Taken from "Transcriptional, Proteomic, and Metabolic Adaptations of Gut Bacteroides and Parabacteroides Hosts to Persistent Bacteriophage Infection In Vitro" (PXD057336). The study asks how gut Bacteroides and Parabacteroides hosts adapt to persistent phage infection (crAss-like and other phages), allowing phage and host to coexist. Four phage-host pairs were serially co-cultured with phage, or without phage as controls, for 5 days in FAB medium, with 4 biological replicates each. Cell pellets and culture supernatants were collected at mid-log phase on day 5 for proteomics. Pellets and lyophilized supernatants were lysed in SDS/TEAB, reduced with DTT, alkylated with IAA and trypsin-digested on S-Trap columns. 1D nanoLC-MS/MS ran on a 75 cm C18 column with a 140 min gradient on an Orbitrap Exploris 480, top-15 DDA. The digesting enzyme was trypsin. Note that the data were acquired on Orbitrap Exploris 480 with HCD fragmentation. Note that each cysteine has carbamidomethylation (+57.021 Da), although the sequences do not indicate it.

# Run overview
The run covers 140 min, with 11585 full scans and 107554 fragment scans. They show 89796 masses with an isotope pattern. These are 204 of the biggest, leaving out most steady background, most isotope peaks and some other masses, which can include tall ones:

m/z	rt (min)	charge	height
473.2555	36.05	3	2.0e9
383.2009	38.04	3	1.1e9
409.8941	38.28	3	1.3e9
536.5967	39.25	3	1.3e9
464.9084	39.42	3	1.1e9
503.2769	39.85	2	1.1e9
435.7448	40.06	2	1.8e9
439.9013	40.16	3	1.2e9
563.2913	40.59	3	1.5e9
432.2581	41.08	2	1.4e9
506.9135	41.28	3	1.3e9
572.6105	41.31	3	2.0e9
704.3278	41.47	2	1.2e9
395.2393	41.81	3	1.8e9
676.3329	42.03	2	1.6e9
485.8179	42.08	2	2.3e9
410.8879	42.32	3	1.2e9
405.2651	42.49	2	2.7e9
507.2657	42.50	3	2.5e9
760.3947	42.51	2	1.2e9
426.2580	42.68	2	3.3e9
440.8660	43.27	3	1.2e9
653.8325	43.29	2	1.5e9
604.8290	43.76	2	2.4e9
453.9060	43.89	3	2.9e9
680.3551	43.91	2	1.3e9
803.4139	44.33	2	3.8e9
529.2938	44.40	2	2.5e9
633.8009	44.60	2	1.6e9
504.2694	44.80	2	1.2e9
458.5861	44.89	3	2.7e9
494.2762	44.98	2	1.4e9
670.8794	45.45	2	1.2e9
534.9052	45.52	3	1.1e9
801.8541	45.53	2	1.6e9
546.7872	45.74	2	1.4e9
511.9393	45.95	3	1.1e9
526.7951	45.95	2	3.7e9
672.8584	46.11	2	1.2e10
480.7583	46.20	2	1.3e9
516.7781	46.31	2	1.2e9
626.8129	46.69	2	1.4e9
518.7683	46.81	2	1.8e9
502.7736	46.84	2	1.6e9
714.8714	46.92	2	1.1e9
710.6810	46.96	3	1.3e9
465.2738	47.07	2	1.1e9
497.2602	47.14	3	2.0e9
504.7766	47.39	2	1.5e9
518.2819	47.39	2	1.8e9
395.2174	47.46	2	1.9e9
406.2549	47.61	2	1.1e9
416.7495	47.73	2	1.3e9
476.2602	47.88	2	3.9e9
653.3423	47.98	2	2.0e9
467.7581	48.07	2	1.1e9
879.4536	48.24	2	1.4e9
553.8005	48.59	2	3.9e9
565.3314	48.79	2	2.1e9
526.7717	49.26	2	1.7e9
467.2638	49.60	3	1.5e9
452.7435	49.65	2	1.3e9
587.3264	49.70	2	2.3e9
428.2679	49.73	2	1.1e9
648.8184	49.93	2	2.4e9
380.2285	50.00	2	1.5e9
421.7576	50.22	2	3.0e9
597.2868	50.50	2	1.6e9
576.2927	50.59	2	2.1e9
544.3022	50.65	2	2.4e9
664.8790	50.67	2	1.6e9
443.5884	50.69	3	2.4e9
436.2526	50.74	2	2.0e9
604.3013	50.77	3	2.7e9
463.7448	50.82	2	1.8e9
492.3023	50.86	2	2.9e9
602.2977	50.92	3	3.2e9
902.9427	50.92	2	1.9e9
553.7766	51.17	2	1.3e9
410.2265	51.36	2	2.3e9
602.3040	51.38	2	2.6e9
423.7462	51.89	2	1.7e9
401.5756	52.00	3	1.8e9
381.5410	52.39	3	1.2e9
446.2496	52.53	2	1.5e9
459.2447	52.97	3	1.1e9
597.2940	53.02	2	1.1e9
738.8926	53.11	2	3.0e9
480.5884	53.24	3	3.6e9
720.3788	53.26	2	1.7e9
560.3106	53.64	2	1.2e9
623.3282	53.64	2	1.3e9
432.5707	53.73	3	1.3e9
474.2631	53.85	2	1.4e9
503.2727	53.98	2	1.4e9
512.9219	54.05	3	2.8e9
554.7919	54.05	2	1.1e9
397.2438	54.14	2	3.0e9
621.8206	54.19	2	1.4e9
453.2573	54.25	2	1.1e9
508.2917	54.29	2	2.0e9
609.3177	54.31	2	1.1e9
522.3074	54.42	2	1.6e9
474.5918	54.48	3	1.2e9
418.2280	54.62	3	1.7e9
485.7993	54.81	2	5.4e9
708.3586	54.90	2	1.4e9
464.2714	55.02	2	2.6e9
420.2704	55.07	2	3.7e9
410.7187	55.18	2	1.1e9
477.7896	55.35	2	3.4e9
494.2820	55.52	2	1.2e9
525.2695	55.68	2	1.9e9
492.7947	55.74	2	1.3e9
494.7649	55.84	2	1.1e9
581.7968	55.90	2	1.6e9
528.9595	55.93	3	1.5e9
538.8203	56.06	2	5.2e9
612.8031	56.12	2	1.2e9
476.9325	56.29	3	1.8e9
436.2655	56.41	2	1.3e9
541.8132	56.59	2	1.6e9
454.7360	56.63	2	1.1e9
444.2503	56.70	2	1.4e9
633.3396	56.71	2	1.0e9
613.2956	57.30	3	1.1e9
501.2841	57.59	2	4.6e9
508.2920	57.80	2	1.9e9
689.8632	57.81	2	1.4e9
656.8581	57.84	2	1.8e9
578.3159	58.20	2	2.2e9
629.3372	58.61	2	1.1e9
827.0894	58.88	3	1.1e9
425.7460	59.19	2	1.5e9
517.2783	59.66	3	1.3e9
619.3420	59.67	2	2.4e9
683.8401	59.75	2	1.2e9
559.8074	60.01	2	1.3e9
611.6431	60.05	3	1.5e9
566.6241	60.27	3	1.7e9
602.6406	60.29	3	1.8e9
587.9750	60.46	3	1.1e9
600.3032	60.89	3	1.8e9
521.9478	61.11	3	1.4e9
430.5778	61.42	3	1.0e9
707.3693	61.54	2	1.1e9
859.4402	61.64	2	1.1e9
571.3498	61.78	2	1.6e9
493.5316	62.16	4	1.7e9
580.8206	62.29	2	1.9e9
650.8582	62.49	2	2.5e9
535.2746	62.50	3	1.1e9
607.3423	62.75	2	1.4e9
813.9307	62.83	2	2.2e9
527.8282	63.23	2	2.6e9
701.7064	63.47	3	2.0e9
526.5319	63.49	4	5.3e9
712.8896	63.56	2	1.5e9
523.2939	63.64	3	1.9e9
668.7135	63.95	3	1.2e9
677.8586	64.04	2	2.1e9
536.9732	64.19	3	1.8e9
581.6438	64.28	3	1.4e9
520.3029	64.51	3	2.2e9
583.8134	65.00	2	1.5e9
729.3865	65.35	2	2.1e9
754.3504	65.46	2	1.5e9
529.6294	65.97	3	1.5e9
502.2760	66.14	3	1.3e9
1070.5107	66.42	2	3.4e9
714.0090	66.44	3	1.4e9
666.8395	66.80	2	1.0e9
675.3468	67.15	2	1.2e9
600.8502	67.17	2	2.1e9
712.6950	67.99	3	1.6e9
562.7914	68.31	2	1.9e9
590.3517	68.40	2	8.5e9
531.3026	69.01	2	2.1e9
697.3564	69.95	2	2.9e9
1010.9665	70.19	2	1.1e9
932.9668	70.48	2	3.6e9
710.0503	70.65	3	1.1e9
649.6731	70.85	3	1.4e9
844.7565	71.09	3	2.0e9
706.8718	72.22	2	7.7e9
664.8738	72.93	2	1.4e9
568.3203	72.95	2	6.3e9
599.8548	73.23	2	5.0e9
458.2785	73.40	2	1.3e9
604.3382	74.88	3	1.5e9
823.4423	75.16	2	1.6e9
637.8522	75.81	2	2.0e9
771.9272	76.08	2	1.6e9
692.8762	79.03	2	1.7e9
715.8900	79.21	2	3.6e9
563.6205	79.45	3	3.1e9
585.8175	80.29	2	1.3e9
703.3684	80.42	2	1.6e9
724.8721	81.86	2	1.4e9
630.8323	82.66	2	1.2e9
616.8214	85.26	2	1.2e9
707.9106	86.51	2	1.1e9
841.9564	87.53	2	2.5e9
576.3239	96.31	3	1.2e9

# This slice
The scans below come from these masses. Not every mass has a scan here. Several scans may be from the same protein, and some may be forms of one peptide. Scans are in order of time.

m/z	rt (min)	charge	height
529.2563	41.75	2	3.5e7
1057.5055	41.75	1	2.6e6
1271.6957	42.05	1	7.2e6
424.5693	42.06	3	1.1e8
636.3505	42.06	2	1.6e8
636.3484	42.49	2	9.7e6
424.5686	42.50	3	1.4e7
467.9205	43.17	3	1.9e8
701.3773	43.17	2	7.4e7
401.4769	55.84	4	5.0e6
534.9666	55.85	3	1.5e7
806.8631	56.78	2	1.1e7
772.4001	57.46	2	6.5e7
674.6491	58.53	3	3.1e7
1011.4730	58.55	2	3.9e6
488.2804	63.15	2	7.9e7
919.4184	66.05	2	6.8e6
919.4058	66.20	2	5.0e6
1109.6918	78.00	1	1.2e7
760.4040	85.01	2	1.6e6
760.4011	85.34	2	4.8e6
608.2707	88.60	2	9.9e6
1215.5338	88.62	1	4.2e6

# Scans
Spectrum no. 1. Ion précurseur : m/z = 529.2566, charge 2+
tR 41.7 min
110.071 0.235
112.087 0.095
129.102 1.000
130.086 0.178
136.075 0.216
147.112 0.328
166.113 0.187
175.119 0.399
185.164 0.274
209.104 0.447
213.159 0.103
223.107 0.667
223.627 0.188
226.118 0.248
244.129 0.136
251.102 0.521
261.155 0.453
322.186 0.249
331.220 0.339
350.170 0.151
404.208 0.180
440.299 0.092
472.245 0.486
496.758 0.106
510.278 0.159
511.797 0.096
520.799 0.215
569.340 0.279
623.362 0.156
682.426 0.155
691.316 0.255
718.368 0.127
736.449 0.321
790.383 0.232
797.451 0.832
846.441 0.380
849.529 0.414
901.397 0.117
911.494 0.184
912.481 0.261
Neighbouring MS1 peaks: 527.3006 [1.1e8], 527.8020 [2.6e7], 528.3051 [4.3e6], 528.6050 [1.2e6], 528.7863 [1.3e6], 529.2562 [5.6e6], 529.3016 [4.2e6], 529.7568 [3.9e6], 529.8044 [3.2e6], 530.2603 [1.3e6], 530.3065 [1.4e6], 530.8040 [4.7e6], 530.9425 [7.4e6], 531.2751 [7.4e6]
Match: SYVFDDRR - confident
Protein: Peptide chain release factor 2 (prfB, A0AB37MB04, Bacteroides intestinalis)
Fragment assignments: 223.11 [a2] | 251.10 [b2] | 175.12 [y1] | 331.22 [y2] | 691.32 [y5-NH3] | 790.38 [y6-NH3] | 136.08 [imm(Y)] | 404.21 [y6++] | 350.17 [b3] | 112.09 [imm(R-NH3)]
Likely also present: RAIVELDNK, charge 2, m/z 529.30; its peaks: 147.11 [y1] | 261.16 [y2] | 440.30 [b4] | 569.34 [b5] | 682.43 [b6] | 797.45 [b7] | 911.49 [b8]

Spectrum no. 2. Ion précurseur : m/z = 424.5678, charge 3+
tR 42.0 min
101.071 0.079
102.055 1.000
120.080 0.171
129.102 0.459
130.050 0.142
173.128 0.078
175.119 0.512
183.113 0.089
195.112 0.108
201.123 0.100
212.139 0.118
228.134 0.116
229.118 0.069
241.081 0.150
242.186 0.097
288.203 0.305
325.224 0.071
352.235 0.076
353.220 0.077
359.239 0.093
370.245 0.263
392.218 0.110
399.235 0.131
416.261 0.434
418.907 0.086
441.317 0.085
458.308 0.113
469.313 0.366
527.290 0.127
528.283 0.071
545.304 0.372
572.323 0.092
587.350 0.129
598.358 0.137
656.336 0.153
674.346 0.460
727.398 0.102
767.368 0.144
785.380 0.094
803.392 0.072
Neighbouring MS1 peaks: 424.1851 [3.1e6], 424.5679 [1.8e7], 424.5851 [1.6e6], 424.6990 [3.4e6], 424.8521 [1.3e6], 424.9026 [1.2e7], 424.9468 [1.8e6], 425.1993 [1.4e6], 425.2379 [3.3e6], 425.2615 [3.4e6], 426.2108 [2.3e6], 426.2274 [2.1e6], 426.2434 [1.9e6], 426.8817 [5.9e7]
Match: KIQVEEEQLR - confident
Protein: Peptide chain release factor 2 (prfB, A0AB37MB04, Bacteroides intestinalis)
Fragment assignments: 102.06 [imm(E)] | 175.12 [y1] | 674.35 [y5] | 416.26 [y3] | 545.30 [y4] | 469.31 [b4] | 288.20 [y2] | 370.25 [b3] | 656.34 [y5-H2O] | 598.36 [b5] | 399.24 [y3-NH3] | 527.29 [y4-H2O] | 228.13 [int. QV] | 727.40 [b6] | 201.12 [int. VE-CO] | 242.19 [b2] | 785.38 [y6-H2O] | 441.32 [a4] | 101.07 [imm(Q)] | 353.22 [b3-NH3] | 352.24 [b3-H2O] | 803.39 [y6] | 528.28 [y4-NH3] | 229.12 [int. VE]

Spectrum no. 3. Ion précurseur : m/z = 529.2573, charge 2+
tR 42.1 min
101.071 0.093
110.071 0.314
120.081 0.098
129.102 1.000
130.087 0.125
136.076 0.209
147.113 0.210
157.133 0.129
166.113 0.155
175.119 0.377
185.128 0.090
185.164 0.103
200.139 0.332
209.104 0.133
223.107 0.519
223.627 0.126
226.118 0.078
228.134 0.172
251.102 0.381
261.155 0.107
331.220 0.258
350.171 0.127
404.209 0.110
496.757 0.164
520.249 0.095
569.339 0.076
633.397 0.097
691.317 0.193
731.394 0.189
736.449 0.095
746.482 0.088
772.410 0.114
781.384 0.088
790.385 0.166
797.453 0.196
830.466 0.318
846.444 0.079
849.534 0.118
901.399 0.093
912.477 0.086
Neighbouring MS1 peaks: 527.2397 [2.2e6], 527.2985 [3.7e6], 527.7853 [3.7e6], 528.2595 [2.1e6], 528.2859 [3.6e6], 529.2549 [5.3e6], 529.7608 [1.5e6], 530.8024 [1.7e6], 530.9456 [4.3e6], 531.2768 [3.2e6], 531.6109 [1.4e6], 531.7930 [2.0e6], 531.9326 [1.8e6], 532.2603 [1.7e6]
Same precursor as scan 1 and at about the same time. Recurring here: that scan's b2, b3, y1, y2 and y6++.
Match: SYVFDDRR - confident
Protein: Peptide chain release factor 2 (prfB, A0AB37MB04, Bacteroides intestinalis)
Fragment assignments: 223.11 [a2] | 251.10 [b2] | 175.12 [y1] | 331.22 [y2] | 136.08 [imm(Y)] | 691.32 [y5-NH3] | 790.39 [y6-NH3] | 350.17 [b3] | 404.21 [y6++] | 120.08 [imm(F)] | 520.25 [precursor-H2O++]

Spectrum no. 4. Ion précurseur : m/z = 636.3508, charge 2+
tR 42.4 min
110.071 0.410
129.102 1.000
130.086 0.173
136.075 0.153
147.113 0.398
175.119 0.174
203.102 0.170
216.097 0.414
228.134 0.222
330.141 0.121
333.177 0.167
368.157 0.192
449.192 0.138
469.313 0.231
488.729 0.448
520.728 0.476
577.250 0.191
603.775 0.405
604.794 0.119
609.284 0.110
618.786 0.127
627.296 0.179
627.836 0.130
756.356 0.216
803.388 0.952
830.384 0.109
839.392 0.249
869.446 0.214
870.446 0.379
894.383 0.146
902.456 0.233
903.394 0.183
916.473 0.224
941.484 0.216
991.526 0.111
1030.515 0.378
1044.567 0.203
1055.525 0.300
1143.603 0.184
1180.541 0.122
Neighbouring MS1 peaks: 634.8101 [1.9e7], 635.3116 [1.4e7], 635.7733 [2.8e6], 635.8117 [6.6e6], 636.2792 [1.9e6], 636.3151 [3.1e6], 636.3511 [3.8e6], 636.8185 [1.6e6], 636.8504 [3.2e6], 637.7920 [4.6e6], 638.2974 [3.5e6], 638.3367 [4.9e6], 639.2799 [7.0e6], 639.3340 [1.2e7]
The same neutral mass as scan 2, in a different charge state and at about the same time. Recurring here: scan 2's b4, y1 and y6.
Match: KIQVEEEQLR - confident
Protein: Peptide chain release factor 2 (prfB, A0AB37MB04, Bacteroides intestinalis)
Fragment assignments: 803.39 [y6] | 1030.52 [y8] | 902.46 [y7] | 469.31 [b4] | 1143.60 [y9] | 175.12 [y1] | 627.84 [precursor-NH3++]
Likely also present: TEHM(+15.99)FFEGEK, charge 2, m/z 635.77; its peaks: 147.11 [y1] | 333.18 [y3] | 368.16 [b3] | 609.28 [y5] | 756.36 [y6] | 903.39 [y7]

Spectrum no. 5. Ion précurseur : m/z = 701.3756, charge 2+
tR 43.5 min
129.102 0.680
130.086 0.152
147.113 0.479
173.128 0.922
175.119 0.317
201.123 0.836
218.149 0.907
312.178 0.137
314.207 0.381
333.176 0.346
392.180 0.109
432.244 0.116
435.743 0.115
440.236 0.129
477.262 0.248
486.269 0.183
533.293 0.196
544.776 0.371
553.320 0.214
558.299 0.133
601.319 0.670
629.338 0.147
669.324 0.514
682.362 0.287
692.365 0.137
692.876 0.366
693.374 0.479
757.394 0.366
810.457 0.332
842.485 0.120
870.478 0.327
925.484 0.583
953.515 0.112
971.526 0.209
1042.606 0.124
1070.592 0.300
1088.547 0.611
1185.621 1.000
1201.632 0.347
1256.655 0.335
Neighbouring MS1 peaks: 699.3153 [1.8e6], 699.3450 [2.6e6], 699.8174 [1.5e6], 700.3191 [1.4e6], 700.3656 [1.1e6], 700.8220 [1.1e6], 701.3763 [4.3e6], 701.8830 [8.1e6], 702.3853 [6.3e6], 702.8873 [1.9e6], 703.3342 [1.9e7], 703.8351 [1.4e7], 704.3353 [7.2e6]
Match: SILYDKELQHR - confident
Protein: Peptide chain release factor 2 (prfB, A0AB37MB04, Bacteroides intestinalis)
Fragment assignments: 173.13 [a2] | 201.12 [b2] | 601.32 [y9++] | 1088.55 [y8] | 925.48 [y7] | 314.21 [b3] | 544.78 [y8++] | 1201.63 [y9] | 810.46 [y6] | 175.12 [y1] | 682.36 [y5] | 553.32 [y4] | 312.18 [y2] | 692.37 [precursor-H2O++] | 440.24 [y3] | 392.18 [int. LYD]

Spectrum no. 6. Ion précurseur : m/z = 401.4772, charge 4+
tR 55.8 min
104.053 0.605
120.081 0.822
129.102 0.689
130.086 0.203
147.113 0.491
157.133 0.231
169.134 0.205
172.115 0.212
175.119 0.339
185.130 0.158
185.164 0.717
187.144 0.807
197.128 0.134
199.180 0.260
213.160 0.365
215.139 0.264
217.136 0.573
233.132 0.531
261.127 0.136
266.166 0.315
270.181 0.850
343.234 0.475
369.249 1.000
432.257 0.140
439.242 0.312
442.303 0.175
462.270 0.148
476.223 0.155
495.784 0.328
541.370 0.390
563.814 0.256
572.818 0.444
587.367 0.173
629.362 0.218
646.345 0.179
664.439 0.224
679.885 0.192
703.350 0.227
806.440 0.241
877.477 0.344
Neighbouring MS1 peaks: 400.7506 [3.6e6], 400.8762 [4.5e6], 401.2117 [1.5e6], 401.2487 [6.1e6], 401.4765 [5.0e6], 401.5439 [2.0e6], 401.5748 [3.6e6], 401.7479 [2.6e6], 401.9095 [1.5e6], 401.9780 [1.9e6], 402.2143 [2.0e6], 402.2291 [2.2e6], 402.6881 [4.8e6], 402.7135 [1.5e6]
Match: MITIEQLKDVKER - confident
Protein: Peptide chain release factor 2 (prfB, A0AB37MB04, Bacteroides intestinalis)
Fragment assignments: 104.05 [imm(M)] | 217.14 [a2] | 572.82 [y9++] | 175.12 [y1] | 266.17 [y4++] | 563.81 [y9-H2O++] | 629.36 [y10++] | 679.89 [y11++] | 646.35 [y5] | 432.26 [y3]

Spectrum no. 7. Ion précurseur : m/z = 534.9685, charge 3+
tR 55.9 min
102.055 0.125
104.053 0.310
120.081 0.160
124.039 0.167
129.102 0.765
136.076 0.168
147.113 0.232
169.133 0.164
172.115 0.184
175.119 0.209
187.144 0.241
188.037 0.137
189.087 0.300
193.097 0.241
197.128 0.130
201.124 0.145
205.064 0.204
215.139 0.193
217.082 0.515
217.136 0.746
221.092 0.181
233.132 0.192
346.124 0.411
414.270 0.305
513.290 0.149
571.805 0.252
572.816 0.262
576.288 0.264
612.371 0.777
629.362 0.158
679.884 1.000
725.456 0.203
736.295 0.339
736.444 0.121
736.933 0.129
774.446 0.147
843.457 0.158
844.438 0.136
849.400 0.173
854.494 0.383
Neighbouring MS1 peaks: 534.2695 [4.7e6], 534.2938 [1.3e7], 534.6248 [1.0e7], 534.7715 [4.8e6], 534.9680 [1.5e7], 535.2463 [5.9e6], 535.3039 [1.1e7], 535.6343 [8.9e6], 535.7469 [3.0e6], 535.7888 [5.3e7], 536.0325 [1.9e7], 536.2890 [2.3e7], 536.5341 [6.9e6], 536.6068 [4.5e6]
The same neutral mass as scan 6, in a different charge state and at about the same time. Recurring here: scan 6's y1, y9++, y10++ and y11++.
Match: MITIEQLKDVKER - fairly confident
Protein: Peptide chain release factor 2 (prfB, A0AB37MB04, Bacteroides intestinalis)
Fragment assignments: 679.88 [y11++] | 217.14 [a2] | 104.05 [imm(M)] | 572.82 [y9++] | 175.12 [y1] | 629.36 [y10++] | 774.45 [y6] | 102.06 [imm(E)]
Likely also present: SEELPTPGLK, charge 2, m/z 535.79; its peaks: 147.11 [y1] | 217.08 [b2] | 346.12 [b3] | 414.27 [y4] | 612.37 [y6] | 725.46 [y7] | 854.49 [y8]

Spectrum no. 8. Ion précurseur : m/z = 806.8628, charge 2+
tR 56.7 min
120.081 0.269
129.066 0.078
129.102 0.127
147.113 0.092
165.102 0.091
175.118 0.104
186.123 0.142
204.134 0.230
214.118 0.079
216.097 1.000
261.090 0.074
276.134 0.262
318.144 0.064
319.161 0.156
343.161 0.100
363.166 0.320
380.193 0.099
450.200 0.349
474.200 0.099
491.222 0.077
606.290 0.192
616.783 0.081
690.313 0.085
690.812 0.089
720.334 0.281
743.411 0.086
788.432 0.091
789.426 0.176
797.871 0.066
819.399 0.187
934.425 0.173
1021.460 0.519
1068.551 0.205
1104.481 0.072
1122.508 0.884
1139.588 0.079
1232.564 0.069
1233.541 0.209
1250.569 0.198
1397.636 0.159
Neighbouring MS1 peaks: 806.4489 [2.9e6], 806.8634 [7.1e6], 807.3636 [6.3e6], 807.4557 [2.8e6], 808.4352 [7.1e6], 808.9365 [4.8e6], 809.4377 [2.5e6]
Match: TNFQTSDVNGVMDGK - confident
Protein: Peptide chain release factor 2 (prfB, A0AB37MB04, Bacteroides intestinalis)
Fragment assignments: 216.10 [b2] | 1122.51 [y11] | 1021.46 [y10] | 450.20 [y4] | 363.17 [b3] | 720.33 [y7] | 120.08 [imm(F)] | 276.13 [int. FQ] | 204.13 [y2] | 1233.54 [y12-NH3] | 1250.57 [y12] | 606.29 [y6] | 819.40 [y8] | 934.43 [y9] | 1397.64 [y13] | 319.16 [y3] | 186.12 [y2-H2O] | 129.10 [y1-H2O] | 474.20 [b4-NH3] | 147.11 [y1] | 690.81 [y13-NH3++] | 690.31 [y13-H2O++] | 616.78 [y12-H2O++] | 214.12 [int. VN] | 491.22 [b4] | 1232.56 [y12-H2O]

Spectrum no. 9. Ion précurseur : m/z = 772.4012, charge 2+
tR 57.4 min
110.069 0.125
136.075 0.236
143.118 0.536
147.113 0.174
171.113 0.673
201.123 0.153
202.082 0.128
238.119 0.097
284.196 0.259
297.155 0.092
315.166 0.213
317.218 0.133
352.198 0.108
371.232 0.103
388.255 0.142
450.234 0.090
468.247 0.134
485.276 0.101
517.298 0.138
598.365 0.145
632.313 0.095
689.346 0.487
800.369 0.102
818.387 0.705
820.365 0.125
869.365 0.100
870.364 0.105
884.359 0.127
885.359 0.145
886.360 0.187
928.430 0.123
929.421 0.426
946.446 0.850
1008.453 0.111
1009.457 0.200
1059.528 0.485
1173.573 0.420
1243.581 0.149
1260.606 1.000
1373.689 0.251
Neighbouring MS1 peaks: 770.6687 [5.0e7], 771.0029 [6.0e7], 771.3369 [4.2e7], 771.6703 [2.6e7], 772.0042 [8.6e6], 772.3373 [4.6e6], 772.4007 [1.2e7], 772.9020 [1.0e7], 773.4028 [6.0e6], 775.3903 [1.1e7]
Match: AVISNLQEGDEAGIK - confident
Protein: Peptide chain release factor 2 (prfB, A0AB37MB04, Bacteroides intestinalis)
Fragment assignments: 1260.61 [y12] | 946.45 [y9] | 818.39 [y8] | 171.11 [b2] | 143.12 [a2] | 689.35 [y7] | 1059.53 [y10] | 929.42 [y9-NH3] | 1173.57 [y11] | 284.20 [b3] | 1373.69 [y13] | 315.17 [int. ISN] | 147.11 [y1] | 201.12 [int. IS] | 1243.58 [y12-NH3] | 388.26 [y4] | 517.30 [y5] | 468.25 [b5-NH3] | 317.22 [y3] | 202.08 [int. SN] | 928.43 [y9-H2O] | 371.23 [b4] | 485.28 [b5] | 297.16 [int. ISN-H2O]

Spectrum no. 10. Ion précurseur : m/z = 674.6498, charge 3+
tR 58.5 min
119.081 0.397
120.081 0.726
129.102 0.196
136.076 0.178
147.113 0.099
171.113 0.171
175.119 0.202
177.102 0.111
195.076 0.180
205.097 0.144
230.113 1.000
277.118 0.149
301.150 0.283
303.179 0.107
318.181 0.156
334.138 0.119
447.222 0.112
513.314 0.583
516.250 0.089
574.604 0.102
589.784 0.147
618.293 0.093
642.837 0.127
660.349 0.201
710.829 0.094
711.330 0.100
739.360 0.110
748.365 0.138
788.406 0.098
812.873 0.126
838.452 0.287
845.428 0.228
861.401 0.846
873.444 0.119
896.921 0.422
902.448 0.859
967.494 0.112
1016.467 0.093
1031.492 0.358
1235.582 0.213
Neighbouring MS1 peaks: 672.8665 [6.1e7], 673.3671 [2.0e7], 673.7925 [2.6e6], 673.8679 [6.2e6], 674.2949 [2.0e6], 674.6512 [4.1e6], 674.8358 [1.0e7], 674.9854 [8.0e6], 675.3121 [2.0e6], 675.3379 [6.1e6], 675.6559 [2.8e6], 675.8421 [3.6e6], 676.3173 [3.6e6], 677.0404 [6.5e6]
Match: TQAPGFWDDQKAAEAQMK - fairly confident
Protein: Peptide chain release factor 2 (prfB, A0AB37MB04, Bacteroides intestinalis)
Fragment assignments: 230.11 [b2] | 861.40 [y15++] | 120.08 [imm(F)] | 896.92 [y16++] | 301.15 [b3] | 129.10 [y1-H2O] | 748.37 [y7] | 812.87 [y14++] | 574.60 [y15+++] | 711.33 [y12++ isotope] | 147.11 [y1] | 710.83 [y12++]
Likely also present: IGFEGGQM(+15.99)PIQR, charge 2, m/z 674.84; its peaks: 171.11 [b2] | 175.12 [y1] | 303.18 [y2] | 318.18 [b3] | 447.22 [b4] | 513.31 [y4] | 660.35 [y5] | 788.41 [y6] | 845.43 [y7] | 902.45 [y8] | 1031.49 [y9] | 1235.58 [y11]

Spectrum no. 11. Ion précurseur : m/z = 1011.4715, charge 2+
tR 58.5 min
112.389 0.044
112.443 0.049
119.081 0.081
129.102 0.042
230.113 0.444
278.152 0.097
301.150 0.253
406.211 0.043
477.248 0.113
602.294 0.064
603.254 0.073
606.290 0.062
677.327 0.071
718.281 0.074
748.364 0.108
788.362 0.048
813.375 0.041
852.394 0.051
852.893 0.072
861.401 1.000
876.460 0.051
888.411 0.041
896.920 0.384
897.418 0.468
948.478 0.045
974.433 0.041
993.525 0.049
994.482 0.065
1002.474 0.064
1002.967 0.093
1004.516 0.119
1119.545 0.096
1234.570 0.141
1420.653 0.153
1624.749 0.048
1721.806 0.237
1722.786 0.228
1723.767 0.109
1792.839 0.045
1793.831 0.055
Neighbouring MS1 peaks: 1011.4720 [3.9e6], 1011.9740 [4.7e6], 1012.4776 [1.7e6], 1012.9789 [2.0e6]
The same neutral mass as scan 10, at another charge and at about the same time. The peaks in common include that scan's b2, b3, y7, y15++ and y16++.
Match: TQAPGFWDDQKAAEAQMK - confident
Protein: Peptide chain release factor 2 (prfB, A0AB37MB04, Bacteroides intestinalis)
Fragment assignments: 861.40 [y15++] | 897.42 [y16++ isotope] | 230.11 [b2] | 896.92 [y16++] | 301.15 [b3] | 1721.81 [y15] | 1420.65 [y12] | 1234.57 [y11] | 1004.52 [y9] | 477.25 [y4] | 748.36 [y7] | 278.15 [y2] | 1119.55 [y10] | 1002.97 [precursor-NH3++] | 718.28 [int. PGFWDD] | 603.25 [int. PGFWD] | 852.89 [y15-NH3++] | 677.33 [y6] | 1002.47 [precursor-H2O++] | 602.29 [b6] | 606.29 [y5] | 1793.83 [y16 isotope] | 876.46 [y8] | 852.39 [y15-H2O++] | 1624.75 [y14] | 1792.84 [y16] | 406.21 [y3] | 129.10 [y1-H2O] | 888.41 [y16-NH3++]

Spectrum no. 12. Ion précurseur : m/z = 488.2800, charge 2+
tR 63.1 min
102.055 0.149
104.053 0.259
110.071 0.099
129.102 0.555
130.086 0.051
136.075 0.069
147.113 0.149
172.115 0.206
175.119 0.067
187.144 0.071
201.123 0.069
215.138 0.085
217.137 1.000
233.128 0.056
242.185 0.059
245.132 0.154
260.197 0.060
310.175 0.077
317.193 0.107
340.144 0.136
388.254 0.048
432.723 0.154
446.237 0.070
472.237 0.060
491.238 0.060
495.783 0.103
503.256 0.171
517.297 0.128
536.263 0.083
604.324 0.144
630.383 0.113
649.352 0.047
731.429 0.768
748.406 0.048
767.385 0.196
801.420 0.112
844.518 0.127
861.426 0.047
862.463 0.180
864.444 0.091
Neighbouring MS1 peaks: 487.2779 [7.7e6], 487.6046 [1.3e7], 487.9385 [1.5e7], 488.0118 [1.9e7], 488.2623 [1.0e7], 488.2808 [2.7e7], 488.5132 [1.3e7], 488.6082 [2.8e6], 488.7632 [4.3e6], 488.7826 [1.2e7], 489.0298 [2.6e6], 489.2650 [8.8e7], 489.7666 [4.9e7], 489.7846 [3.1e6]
Match: MITIEQLK - confident
Protein: Peptide chain release factor 2 (prfB, A0AB37MB04, Bacteroides intestinalis)
Fragment assignments: 217.14 [a2] | 731.43 [y6] | 129.10 [y1-H2O] | 104.05 [imm(M)] | 245.13 [b2] | 147.11 [y1] | 102.06 [imm(E)] | 517.30 [y4] | 844.52 [y7] | 630.38 [y5] | 215.14 [int. IT] | 187.14 [int. IT-CO] | 260.20 [y2] | 472.24 [int. TIEQ] | 242.19 [y2-H2O] | 130.09 [y1-NH3] | 388.25 [y3]
Likely also present: AMHPVLEELKGQIGEAAR, charge 4, m/z 488.01; its peaks: 175.12 [y1] | 317.19 [y3] | 340.14 [b3] | 446.24 [y4] | 503.26 [y5] | 536.26 [b5] | 649.35 [b6] | 801.42 [y8]

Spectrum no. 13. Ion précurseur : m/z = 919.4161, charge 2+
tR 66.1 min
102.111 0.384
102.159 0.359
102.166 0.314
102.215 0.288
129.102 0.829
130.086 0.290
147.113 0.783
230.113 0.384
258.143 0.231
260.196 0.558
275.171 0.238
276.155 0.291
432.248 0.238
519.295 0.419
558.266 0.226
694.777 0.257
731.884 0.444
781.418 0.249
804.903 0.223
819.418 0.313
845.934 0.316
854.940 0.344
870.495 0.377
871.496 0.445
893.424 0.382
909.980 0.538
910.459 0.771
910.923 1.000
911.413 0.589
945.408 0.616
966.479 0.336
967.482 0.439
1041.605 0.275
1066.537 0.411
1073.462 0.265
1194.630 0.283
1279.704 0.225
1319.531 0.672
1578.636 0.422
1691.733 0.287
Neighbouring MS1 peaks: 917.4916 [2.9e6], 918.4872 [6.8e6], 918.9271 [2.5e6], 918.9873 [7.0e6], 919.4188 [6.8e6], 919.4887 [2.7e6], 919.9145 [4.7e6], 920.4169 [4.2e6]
Match: NMLRDEADQMDCVLK - fairly confident
Protein: Peptide chain release factor 2 (prfB, A0AB37MB04, Bacteroides intestinalis)
Fragment assignments: 129.10 [y1-H2O] | 147.11 [y1] | 1319.53 [b11] | 945.41 [b8] | 260.20 [y2] | 1578.64 [b13] | 519.30 [y4] | 893.42 [y7] | 130.09 [y1-NH3] | 1073.46 [b9]

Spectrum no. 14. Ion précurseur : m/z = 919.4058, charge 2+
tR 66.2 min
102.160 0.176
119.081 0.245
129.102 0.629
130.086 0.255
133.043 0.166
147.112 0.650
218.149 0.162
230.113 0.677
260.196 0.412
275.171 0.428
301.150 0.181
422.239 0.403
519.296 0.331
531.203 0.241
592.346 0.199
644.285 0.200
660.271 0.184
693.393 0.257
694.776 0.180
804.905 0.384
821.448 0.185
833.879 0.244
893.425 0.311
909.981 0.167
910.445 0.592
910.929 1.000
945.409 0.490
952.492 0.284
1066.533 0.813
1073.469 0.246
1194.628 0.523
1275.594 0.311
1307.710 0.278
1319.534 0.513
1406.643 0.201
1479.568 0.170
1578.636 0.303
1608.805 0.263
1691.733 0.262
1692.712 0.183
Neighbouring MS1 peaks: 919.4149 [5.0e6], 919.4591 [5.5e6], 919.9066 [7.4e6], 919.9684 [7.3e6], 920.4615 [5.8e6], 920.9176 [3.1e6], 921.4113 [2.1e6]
The same precursor as scan 13 and at about the same time. Shared peaks include that scan's b8, b9, b11, b13, y1, y2, y4 and y7.
Match: NMLRDEADQMDCVLK - fairly confident
Protein: Peptide chain release factor 2 (prfB, A0AB37MB04, Bacteroides intestinalis)
Fragment assignments: 147.11 [y1] | 129.10 [y1-H2O] | 1319.53 [b11] | 945.41 [b8] | 260.20 [y2] | 519.30 [y4] | 893.43 [y7] | 1578.64 [b13] | 1691.73 [b14] | 130.09 [y1-NH3] | 1073.47 [b9] | 660.27 [b11++] | 1479.57 [b12] | 133.04 [imm(C(cam))]

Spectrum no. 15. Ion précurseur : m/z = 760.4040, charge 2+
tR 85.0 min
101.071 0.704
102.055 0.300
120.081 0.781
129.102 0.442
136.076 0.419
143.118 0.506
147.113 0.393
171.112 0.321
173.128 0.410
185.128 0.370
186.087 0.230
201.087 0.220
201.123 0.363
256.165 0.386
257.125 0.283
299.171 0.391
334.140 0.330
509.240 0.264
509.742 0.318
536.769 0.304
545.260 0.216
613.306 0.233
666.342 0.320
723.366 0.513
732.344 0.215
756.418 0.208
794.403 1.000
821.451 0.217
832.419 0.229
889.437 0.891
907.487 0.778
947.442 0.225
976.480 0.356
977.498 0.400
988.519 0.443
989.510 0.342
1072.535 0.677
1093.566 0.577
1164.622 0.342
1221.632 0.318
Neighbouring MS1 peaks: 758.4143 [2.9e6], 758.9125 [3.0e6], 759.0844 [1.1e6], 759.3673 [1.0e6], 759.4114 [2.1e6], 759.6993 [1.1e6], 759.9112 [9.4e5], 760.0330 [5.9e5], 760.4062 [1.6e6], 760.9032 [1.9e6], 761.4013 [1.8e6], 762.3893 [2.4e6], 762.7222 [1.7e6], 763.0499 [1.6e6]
Match: GLQQWIAGYNEIK - fairly confident
Protein: Peptide chain release factor 2 (prfB, A0AB37MB04, Bacteroides intestinalis)
Fragment assignments: 794.40 [y7] | 907.49 [y8] | 101.07 [imm(Q)] | 1093.57 [y9] | 723.37 [y6] | 143.12 [a2] | 129.10 [y1-H2O] | 136.08 [imm(Y)] | 147.11 [y1] | 299.17 [b3] | 171.11 [b2] | 666.34 [y5] | 1221.63 [y10] | 102.06 [imm(E)] | 613.31 [b5]

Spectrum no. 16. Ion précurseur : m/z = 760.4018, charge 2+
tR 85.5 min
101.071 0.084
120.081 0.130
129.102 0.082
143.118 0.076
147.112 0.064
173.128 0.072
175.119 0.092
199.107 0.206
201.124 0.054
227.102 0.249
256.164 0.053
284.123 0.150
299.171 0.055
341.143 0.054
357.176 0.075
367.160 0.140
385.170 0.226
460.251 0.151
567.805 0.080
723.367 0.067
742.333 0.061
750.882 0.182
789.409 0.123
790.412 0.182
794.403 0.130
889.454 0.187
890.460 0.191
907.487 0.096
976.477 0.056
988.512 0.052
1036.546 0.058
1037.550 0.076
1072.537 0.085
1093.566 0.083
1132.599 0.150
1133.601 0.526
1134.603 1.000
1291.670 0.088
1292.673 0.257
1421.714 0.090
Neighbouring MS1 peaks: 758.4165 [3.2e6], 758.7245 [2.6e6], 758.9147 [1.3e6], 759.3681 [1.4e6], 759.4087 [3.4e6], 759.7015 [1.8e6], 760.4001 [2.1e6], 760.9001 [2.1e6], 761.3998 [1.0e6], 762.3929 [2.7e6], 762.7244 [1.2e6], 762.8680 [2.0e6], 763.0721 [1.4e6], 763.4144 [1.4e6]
The same precursor as scan 15 and at about the same time. Recurring here: scan 15's b3, y1, y6, y7, y8 and y9.
Match: GLQQWIAGYNEIK - fairly confident
Protein: Peptide chain release factor 2 (prfB, A0AB37MB04, Bacteroides intestinalis)
Fragment assignments: 890.46 [y8-NH3] | 794.40 [y7] | 907.49 [y8] | 101.07 [imm(Q)] | 1093.57 [y9] | 129.10 [y1-H2O] | 143.12 [a2] | 723.37 [y6] | 147.11 [y1] | 299.17 [b3]

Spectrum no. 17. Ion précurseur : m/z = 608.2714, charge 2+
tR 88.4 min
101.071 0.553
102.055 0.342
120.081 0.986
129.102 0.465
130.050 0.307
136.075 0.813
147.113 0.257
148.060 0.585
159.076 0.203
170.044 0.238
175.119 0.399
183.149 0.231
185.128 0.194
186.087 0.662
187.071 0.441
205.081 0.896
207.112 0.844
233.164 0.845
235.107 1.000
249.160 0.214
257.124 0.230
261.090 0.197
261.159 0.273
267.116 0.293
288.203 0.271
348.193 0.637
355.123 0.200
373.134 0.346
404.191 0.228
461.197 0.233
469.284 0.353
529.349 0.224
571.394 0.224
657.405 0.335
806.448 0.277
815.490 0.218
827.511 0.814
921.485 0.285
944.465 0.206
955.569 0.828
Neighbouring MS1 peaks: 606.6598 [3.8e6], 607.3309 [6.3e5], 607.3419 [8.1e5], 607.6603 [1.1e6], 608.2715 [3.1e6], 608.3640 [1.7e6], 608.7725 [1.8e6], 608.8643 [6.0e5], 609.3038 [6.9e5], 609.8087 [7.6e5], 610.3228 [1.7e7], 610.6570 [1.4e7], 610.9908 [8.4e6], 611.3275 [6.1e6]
Match: AYLMEFAGQGE - confident
Protein: Peptide chain release factor 2 (prfB, A0AB37MB04, Bacteroides intestinalis)
Fragment assignments: 235.11 [b2] | 120.08 [imm(F)] | 205.08 [y2] | 207.11 [a2] | 136.08 [imm(Y)] | 186.09 [int. GQ] | 348.19 [b3] | 148.06 [y1] | 101.07 [imm(Q)] | 187.07 [y2-H2O] | 373.13 [y4-NH3] | 102.06 [imm(E)] | 130.05 [y1-H2O] | 461.20 [y5] | 257.12 [int. AGQ] | 404.19 [int. FAGQ] | 261.09 [int. ME]

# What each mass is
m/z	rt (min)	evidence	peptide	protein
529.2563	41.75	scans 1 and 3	SYVFDDRR	prfB
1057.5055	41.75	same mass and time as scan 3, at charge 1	SYVFDDRR	prfB
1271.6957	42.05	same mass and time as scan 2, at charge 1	KIQVEEEQLR	prfB
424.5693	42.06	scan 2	KIQVEEEQLR	prfB
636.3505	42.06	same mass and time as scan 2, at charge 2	KIQVEEEQLR	prfB
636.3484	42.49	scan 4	KIQVEEEQLR	prfB
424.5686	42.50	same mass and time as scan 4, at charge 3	KIQVEEEQLR	prfB
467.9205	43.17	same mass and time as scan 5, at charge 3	SILYDKELQHR	prfB
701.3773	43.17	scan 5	SILYDKELQHR	prfB
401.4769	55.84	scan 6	MITIEQLKDVKER	prfB
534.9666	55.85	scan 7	MITIEQLKDVKER	prfB
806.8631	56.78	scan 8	TNFQTSDVNGVMDGK	prfB
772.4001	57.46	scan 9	AVISNLQEGDEAGIK	prfB
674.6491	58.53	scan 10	TQAPGFWDDQKAAEAQMK	prfB
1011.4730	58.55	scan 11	TQAPGFWDDQKAAEAQMK	prfB
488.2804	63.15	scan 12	MITIEQLK	prfB
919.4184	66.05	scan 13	NMLRDEADQMDCVLK	prfB
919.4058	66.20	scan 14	NMLRDEADQMDCVLK	prfB
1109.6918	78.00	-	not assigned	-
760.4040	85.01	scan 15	GLQQWIAGYNEIK	prfB
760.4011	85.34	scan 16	GLQQWIAGYNEIK	prfB
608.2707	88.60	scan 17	AYLMEFAGQGE	prfB
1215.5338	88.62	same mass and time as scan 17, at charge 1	AYLMEFAGQGE	prfB

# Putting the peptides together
- Scans 1, 2, 3, 4, 5, 6, 7, 8, 9, 10, 11, 12, 13, 14, 15, 16 and 17: 11 peptides of Peptide chain release factor 2 (prfB, A0AB37MB04, Bacteroides intestinalis). These scans cover residues 1-13, 27-54, 58-70, 111-125, 157-171, 295-305, 327-334, 340-354 and 361-371 of its 371 residues.